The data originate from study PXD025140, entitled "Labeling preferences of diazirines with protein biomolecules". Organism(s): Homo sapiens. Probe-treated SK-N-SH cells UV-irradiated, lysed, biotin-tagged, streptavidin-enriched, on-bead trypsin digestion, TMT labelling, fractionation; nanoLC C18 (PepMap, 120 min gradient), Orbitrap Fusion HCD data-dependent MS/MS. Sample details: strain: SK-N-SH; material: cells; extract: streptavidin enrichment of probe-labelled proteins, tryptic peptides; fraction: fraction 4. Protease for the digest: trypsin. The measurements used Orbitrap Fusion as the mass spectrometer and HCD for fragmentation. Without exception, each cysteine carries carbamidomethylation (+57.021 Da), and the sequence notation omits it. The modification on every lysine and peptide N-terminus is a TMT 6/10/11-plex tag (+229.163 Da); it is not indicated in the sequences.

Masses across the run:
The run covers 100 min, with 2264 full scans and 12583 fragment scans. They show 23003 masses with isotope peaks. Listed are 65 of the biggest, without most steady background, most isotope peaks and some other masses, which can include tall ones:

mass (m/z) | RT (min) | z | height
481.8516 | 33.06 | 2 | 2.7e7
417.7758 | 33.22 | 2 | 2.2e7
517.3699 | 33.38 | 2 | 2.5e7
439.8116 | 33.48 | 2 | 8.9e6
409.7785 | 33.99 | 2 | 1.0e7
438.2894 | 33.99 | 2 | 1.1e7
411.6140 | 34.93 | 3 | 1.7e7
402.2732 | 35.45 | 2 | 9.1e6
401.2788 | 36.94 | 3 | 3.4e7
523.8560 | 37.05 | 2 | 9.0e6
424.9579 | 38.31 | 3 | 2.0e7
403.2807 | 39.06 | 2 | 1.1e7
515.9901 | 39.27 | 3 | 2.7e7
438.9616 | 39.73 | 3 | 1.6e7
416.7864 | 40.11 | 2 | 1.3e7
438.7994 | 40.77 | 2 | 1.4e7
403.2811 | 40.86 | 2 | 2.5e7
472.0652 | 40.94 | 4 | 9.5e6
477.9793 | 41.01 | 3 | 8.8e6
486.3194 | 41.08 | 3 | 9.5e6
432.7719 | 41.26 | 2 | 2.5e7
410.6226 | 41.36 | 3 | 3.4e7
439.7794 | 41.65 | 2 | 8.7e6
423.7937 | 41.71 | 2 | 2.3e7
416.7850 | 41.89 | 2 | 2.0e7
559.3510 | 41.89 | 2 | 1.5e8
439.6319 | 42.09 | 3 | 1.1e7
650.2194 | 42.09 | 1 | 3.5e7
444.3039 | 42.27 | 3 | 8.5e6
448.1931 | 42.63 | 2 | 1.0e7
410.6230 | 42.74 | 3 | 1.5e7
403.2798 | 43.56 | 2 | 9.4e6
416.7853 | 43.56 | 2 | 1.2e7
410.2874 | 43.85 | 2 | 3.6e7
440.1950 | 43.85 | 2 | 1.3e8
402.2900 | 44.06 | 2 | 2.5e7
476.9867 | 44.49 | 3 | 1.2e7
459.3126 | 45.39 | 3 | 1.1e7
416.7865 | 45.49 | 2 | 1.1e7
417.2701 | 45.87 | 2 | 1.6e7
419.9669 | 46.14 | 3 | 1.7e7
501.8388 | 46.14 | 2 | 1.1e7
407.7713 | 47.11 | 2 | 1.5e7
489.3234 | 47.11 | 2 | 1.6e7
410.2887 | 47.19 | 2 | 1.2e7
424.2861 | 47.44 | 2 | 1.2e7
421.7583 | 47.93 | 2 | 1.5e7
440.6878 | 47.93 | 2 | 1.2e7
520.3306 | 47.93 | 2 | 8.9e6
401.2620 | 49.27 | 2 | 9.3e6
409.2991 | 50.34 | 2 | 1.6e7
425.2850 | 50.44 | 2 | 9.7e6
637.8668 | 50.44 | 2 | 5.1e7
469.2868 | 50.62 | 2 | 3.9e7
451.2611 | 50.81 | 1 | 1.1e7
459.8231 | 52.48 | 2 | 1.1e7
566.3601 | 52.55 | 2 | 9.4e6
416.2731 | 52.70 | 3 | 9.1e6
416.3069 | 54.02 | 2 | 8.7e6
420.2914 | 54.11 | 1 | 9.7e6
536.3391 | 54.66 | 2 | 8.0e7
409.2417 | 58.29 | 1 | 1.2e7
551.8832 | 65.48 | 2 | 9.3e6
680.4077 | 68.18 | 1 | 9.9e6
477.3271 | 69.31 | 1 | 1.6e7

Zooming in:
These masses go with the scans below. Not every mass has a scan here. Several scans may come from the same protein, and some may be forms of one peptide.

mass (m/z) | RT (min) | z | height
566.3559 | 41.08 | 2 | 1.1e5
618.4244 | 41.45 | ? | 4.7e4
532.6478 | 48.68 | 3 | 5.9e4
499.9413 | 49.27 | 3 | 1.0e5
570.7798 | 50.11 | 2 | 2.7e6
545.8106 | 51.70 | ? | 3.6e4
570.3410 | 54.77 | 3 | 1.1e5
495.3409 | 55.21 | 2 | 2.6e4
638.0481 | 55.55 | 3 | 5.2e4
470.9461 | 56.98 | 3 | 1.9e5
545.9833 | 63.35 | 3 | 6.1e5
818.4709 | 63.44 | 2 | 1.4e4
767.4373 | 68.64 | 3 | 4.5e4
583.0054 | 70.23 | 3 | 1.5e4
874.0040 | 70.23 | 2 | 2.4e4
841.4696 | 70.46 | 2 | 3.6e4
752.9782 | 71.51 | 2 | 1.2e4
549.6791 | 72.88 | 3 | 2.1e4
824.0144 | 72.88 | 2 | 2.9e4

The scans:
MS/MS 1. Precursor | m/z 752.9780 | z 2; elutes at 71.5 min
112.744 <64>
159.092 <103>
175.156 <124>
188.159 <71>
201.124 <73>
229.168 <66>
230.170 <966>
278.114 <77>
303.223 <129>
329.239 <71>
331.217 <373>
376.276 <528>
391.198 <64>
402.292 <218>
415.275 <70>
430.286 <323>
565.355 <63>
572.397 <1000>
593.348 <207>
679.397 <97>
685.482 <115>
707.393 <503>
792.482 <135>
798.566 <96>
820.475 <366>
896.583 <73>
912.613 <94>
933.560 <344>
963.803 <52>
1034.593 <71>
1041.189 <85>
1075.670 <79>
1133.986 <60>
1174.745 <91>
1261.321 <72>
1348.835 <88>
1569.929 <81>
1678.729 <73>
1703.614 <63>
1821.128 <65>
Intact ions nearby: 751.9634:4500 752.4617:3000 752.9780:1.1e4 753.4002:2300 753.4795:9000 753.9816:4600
Fragment ions:
y1 +K	376.28
y3 +PV	572.40
y4 +L	685.48
y5 +L	798.57
y6 +N	912.61
y7 +Y	1075.67
y8 +V	1174.75
b1 +T	331.22
b2 +V	430.29
b3 +Y	593.35
b4 +N	707.39
b5 +L	820.48
b6 +L	933.56
a1	303.22
a2	402.29
a3	565.36
a4	679.40
a5	792.48
internal YN	278.11
internal YNL	391.20
intact tag	230.17
Candidates:
  TVYNLLPVK, 0.99

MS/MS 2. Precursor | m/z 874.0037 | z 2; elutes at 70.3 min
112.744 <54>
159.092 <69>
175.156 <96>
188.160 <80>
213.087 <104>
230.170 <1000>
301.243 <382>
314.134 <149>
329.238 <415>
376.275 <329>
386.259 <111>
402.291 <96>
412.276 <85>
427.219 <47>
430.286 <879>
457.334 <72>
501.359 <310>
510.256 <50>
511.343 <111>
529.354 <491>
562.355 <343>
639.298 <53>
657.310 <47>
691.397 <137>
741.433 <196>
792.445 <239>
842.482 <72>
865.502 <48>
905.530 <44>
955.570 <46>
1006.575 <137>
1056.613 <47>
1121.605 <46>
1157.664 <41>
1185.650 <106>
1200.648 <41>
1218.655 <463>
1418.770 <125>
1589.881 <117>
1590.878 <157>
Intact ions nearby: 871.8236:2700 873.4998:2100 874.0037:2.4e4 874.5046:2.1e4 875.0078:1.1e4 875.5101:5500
Fragment ions:
y1 +K	376.28
y2 +W	562.36
y3 +E	691.40
y4 +T	792.45
y5 +I	905.53
y6 +T	1006.58
y7 +D	1121.61
y8 +P	1218.66
y10 +TV	1418.77
b1 +V	329.24
b2 +T	430.29
b3 +V	529.35
b5 +PD	741.43
b6 +T	842.48
b7 +I	955.57
b8 +T	1056.61
b9 +E	1185.65
y8-18	1200.65
b2-18	412.28
b3-18	511.34
a1	301.24
a2	402.29
a3	501.36
a9	1157.66
internal PD	213.09
internal PDT	314.13
internal PDTI	427.22
internal PDTITE	657.31
Imm-W	159.09
intact tag	230.17
Candidates:
  VTVPDTITEWK, 0.99

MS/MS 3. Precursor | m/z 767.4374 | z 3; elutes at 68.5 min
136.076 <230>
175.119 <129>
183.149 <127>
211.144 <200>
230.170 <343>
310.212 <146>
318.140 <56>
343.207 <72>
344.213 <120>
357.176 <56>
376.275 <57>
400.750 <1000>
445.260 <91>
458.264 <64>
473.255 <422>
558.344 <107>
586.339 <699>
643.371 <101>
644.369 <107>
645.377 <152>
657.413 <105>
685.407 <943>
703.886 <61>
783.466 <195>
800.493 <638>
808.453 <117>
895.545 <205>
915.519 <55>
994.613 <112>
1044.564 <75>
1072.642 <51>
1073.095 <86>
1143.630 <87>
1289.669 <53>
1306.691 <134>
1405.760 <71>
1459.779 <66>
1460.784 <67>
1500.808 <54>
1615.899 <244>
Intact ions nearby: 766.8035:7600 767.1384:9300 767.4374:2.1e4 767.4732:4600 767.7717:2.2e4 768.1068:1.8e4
Fragment ions:
y1 +R	175.12
y5	800.49
y5^2	400.75
y6 +D	915.52
y6^2	458.26
y7 +E	1044.56
y8 +V	1143.63
y9 +Y	1306.69
y10 +V	1405.76
y12 +PL	1615.90
y12^2	808.45
b1 +N	344.21
b2 +E	473.26
b3 +L	586.34
b4 +V	685.41
b6 +PL	895.55
b7 +V	994.61
b11	1500.81
y5-17	783.47
y9-17	1289.67
a2	445.26
a3	558.34
a4	657.41
internal PL-28	183.15
internal PL	211.14
internal LVP	310.21
Imm-Y	136.08
intact tag	230.17
Candidates:
  NELVPLVYVEDPKGNR, 0.99

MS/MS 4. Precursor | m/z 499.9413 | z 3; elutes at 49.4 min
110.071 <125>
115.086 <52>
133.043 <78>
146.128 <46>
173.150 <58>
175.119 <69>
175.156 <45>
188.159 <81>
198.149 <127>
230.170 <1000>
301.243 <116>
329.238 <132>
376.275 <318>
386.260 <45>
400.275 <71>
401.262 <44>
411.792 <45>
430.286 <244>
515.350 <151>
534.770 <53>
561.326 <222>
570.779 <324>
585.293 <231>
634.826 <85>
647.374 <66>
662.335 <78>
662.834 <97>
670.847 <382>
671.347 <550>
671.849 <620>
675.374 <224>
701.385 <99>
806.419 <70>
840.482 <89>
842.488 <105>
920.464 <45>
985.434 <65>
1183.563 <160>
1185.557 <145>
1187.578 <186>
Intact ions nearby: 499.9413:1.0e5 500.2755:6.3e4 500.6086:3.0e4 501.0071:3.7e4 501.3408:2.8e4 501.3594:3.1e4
Fragment ions:
y1 +K	376.28
y6^2	534.77
y7^2 +T	585.29
b1 +V	329.24
b2 +T	430.29
b3 +M	561.33
b4 +N	675.37
y2-17	515.35
y5-17	920.46
a1	301.24
a4	647.37
Imm-C(cam)	133.04
intact tag	230.17
Candidates:
  VTMNMCRK, 0.99

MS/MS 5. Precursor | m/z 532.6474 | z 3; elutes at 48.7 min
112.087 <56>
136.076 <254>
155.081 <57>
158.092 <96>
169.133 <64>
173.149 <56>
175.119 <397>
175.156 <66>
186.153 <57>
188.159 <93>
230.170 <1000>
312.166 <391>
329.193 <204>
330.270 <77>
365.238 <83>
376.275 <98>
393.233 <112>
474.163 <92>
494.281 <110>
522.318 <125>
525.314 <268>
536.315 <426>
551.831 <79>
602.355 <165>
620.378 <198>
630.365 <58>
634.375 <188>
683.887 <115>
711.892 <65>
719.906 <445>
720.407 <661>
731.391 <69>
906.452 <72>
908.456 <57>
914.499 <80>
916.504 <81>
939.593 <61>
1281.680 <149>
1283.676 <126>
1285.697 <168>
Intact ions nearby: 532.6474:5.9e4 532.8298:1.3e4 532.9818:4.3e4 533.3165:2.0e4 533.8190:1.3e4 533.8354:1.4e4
Fragment ions:
y1 +R	175.12
y3 +PG	329.19
y5 +PV	525.31
y7 +GK	939.59
y8^2 +Y	551.83
y9^2 +T	602.36
b1 +Y	393.23
b2 +T	494.28
b5^2 +YGK	536.32
b7^2 +PV	634.38
y1-17	158.09
y3-17	312.17
a1	365.24
internal PG	155.08
Imm-R-17	112.09
Imm-Y	136.08
intact tag	230.17
Candidates:
  YTYGKPVPGR, 0.99

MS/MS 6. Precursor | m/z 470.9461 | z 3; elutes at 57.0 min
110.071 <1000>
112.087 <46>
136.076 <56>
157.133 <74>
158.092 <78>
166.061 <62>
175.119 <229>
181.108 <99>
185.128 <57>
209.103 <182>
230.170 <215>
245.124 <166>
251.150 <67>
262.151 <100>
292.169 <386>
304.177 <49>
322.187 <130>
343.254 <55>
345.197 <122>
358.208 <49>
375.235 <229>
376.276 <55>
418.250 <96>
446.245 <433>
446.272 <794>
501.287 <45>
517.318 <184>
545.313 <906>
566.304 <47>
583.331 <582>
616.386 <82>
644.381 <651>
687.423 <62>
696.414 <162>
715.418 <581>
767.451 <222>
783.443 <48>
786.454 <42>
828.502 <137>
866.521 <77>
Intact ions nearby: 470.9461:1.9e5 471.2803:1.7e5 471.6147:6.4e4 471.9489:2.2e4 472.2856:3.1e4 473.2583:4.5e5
Fragment ions:
y1 +R	175.12
y2 +S	262.15
y3 +L	375.24
y4 +A	446.27
y5 +H	583.33
y5^2	292.17
y6 +L	696.41
y7 +A	767.45
y8 +V	866.52
b1 +D	345.20
b2 +T	446.25
b3 +V	545.31
b4 +V	644.38
b5 +A	715.42
b6 +L	828.50
y1-17	158.09
y2-17	245.12
y3-17	358.21
y5-17	566.30
a2	418.25
a3	517.32
a4	616.39
a5	687.42
internal AL-28	157.13
internal HA-28	181.11
internal AL	185.13
internal HA	209.10
internal LH	251.15
internal ALH	322.19
Imm-H	110.07
Imm-R-17	112.09
intact tag	230.17
Candidates:
  DTVVALHALSR, 0.99

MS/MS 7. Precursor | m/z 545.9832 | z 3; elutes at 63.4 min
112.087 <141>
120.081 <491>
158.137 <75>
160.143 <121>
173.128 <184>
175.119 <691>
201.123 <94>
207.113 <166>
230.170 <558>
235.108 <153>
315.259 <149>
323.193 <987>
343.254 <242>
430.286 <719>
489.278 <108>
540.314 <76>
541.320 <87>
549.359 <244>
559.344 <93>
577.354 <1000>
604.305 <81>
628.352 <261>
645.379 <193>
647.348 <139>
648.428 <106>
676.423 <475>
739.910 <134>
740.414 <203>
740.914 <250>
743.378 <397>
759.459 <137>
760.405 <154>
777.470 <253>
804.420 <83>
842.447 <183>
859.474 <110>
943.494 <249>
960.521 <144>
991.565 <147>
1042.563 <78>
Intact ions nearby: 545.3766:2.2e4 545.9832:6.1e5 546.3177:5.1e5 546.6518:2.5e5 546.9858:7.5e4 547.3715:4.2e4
Fragment ions:
y1 +R	175.12
y5	645.38
y5^2	323.19
y6 +D	760.41
y7 +V	859.47
y8 +T	960.52
y11^2 +SFV	647.35
b1 +L	343.25
b2 +S	430.29
b3 +F	577.35
b4 +V	676.42
b5 +T	777.47
b7 +VD	991.57
y4-17	541.32
y5-17	628.35
y6-17	743.38
y7-17	842.45
y8-17	943.49
y9-17	1042.56
b3-18	559.34
b5-18	759.46
a1	315.26
a3	549.36
a4	648.43
internal VT-28	173.13
internal VT	201.12
internal SF-28	207.11
internal SF	235.11
Imm-R-17	112.09
Imm-F	120.08
intact tag	230.17
Candidates:
  LSFVTVDSNLRR, 0.99

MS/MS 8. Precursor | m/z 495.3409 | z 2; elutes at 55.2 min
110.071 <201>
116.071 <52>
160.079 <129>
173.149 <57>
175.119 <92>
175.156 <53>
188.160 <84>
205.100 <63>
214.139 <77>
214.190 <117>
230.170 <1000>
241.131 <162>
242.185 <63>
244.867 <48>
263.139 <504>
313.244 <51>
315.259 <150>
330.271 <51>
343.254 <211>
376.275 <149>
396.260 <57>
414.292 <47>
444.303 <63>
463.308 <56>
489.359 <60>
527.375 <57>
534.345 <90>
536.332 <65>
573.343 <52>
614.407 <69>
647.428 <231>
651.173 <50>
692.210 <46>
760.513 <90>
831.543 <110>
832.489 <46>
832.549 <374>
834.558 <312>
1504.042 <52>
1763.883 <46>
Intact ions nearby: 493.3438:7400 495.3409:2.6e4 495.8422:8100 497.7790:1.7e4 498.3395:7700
Fragment ions: none made
Candidates: not identified

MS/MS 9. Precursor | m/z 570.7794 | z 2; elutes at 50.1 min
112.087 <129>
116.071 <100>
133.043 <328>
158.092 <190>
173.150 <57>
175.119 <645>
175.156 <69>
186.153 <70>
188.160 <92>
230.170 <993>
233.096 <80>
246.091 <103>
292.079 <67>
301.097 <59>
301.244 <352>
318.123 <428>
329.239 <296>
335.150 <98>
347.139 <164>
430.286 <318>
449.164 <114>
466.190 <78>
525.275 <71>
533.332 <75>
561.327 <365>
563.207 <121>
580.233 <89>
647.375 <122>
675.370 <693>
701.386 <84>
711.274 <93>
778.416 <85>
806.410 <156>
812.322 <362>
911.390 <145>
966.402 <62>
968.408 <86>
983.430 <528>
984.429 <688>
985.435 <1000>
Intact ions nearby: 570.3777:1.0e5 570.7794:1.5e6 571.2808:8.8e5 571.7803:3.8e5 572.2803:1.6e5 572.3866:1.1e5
Against scan 4, this peptide measures about 357.26 Da lighter. The peaks in common include that scan's b1, b2, b3 and b4.
Fragment ions:
y1 +R	175.12
y2 +C	335.15
y3 +M	466.19
y4 +N	580.23
y5 +M	711.27
y6 +T	812.32
b1 +V	329.24
b2 +T	430.29
b3 +M	561.33
b4 +N	675.37
b5 +M	806.41
y1-17	158.09
y2-17	318.12
y3-17	449.16
y4-17	563.21
a1	301.24
a3	533.33
a4	647.38
a5	778.42
internal TM	233.10
internal MN	246.09
internal MC	292.08
internal TMN	347.14
Imm-R-17	112.09
Imm-C(cam)	133.04
intact tag	230.17
Candidates:
  VTMNMCR, 0.99

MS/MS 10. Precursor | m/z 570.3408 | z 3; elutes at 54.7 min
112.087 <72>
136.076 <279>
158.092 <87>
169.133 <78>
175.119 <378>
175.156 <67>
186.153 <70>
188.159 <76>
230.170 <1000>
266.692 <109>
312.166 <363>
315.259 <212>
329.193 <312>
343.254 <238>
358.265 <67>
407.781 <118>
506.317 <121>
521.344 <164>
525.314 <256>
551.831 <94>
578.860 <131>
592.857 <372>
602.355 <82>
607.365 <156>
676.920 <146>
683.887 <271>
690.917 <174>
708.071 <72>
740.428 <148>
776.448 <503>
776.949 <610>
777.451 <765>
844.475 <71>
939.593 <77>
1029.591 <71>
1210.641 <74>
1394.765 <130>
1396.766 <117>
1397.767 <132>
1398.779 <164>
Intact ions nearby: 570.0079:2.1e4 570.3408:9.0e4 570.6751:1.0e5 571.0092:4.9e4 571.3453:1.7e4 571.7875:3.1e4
Against scan 5, this peptide measures about 113.08 Da heavier. Shared peaks include that scan's y1, y3, y5, y7, y8^2 and y9^2. Moved by the same mass, divided by the ion's charge: scan 5's b1 to 506.32 (b2 here), b2 to 607.37 (b3 here), b5^2 to 592.86 (b6^2 here), b7^2 to 690.92 (b8^2 here).
Fragment ions:
y1 +R	175.12
y3 +PG	329.19
y5 +PV	525.31
y7 +GK	939.59
y8^2 +Y	551.83
y9^2 +T	602.36
y10^2 +Y	683.89
b1 +L	343.25
b2 +Y	506.32
b3 +T	607.37
b6^2 +YGK	592.86
b8^2 +PV	690.92
y1-17	158.09
y3-17	312.17
a1	315.26
Imm-R-17	112.09
Imm-Y	136.08
intact tag	230.17
Candidates:
  LYTYGKPVPGR, 0.99

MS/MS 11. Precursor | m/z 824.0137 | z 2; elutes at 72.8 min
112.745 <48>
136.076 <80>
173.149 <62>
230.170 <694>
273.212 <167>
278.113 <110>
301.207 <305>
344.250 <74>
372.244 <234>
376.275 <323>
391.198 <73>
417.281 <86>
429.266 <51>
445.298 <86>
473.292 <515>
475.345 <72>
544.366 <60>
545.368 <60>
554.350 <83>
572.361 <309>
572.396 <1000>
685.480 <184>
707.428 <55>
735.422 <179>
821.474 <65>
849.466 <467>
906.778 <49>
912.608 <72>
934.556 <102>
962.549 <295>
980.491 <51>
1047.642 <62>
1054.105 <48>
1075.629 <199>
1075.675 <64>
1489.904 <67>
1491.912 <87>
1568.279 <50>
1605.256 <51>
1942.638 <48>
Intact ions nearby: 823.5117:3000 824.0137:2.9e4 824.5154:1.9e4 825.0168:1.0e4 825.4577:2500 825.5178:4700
Compared with scan 1, this peptide measures about 142.07 Da heavier. Shared peaks include that scan's y1, y3, y4, y6 and y7. Shifted by that mass: scan 1's b1 to 473.29 (b3 here), b2 to 572.36 (b4 here), b3 to 735.42 (b5 here), b4 to 849.47 (b6 here), b5 to 962.55 (b7 here).
Fragment ions:
y1 +K	376.28
y2 +V	475.35
y3 +P	572.40
y4 +L	685.48
y6 +NL	912.61
y7 +Y	1075.68
b1 +A	301.21
b2 +A	372.24
b3 +T	473.29
b4 +V	572.36
b5 +Y	735.42
b6 +N	849.47
b7 +L	962.55
b8 +L	1075.63
b4-18	554.35
a1	273.21
a2	344.25
a3	445.30
a4	544.37
a5	707.43
a6	821.47
a7	934.56
a8	1047.64
internal YN	278.11
internal YNL	391.20
Imm-Y	136.08
intact tag	230.17
Candidates:
  AATVYNLLPVK, 0.99

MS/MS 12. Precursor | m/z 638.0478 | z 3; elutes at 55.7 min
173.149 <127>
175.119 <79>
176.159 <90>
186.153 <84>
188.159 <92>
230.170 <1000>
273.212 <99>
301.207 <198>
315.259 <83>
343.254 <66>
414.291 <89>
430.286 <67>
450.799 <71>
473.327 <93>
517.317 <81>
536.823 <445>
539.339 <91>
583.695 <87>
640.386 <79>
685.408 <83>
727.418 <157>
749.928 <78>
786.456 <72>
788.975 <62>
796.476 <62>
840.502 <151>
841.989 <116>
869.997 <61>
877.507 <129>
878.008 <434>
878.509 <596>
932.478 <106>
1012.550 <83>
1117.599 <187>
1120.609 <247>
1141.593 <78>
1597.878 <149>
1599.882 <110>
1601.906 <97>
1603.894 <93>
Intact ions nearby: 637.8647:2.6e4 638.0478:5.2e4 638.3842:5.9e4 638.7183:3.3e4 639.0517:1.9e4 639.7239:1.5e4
Fragment ions:
y1 +R	175.12
y9	1012.55
y10^2 +K	685.41
y12-18^2	788.98
intact tag	230.17
Candidates:
  SQPKAQNPARLSR picked at isotope +1, 0.90

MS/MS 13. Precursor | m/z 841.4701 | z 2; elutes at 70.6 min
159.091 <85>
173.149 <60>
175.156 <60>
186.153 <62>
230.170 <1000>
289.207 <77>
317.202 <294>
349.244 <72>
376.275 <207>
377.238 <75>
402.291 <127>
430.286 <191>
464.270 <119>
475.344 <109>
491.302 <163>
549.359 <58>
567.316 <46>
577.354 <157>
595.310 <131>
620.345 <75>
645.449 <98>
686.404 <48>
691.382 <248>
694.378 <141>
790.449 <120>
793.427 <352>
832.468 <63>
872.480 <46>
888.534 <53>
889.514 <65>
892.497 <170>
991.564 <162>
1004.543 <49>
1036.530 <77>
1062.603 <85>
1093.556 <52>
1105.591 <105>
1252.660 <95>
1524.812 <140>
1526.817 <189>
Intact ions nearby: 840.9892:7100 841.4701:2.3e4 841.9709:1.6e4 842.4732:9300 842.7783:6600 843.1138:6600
Fragment ions:
y2 +KD	491.30
y3 +E	620.35
y4 +A	691.38
y5 +V	790.45
y6 +V	889.51
y7 +D	1004.54
y8 +T	1105.59
y9 +F	1252.66
b1 +S	317.20
b2 +L	430.29
b3 +F	577.35
b5 +TD	793.43
b6 +V	892.50
b7 +V	991.56
b8 +A	1062.60
a1	289.21
a2	402.29
a3	549.36
precursor-18^2	832.47
intact tag	230.17
Candidates:
  SLFTDVVAEKD, 0.99

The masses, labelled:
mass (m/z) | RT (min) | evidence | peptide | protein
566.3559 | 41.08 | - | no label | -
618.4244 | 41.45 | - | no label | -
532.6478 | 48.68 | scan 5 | YTYGKPVPGR | A2M of Bos taurus, a contaminant
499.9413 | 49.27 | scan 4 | VTMNMCRK | A2M of Bos taurus, a contaminant
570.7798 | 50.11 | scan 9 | VTMNMCR | A2M of Bos taurus, a contaminant
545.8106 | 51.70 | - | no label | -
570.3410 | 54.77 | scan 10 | LYTYGKPVPGR | A2M of Bos taurus, a contaminant
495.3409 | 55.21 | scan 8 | no label | -
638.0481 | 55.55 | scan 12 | SQPKAQNPARLSR picked at isotope +1 | -
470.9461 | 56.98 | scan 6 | DTVVALHALSR | A2M of Bos taurus, a contaminant
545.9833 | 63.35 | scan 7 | LSFVTVDSNLRR | A2M of Bos taurus, a contaminant
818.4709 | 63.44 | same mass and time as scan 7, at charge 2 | LSFVTVDSNLRR | A2M of Bos taurus, a contaminant
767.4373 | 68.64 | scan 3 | NELVPLVYVEDPKGNR | A2M of Bos taurus, a contaminant
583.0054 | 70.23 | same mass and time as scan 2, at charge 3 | VTVPDTITEWK | A2M of Bos taurus (or a close relative), a contaminant
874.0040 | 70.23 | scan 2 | VTVPDTITEWK | A2M of Bos taurus (or a close relative), a contaminant
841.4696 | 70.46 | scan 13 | SLFTDVVAEKD | A2M of Bos taurus, a contaminant
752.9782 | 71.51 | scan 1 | TVYNLLPVK | A2M of Bos taurus, a contaminant
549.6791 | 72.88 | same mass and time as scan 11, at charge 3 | AATVYNLLPVK | A2M of Bos taurus, a contaminant
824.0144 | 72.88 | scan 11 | AATVYNLLPVK | A2M of Bos taurus, a contaminant

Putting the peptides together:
- Scans 1, 2, 3, 4, 5, 6, 7, 9, 10, 11 and 13: 11 peptides of Alpha-2-macroglobulin (A2M, Q7SIH1, Bos taurus), a common contaminant. These scans cover residues 72-82, 159-174, 253-271, 350-361, 615-625, 758-768 and 1290-1300 of its 1510 residues. 1 of the peptides could also come from a close relative.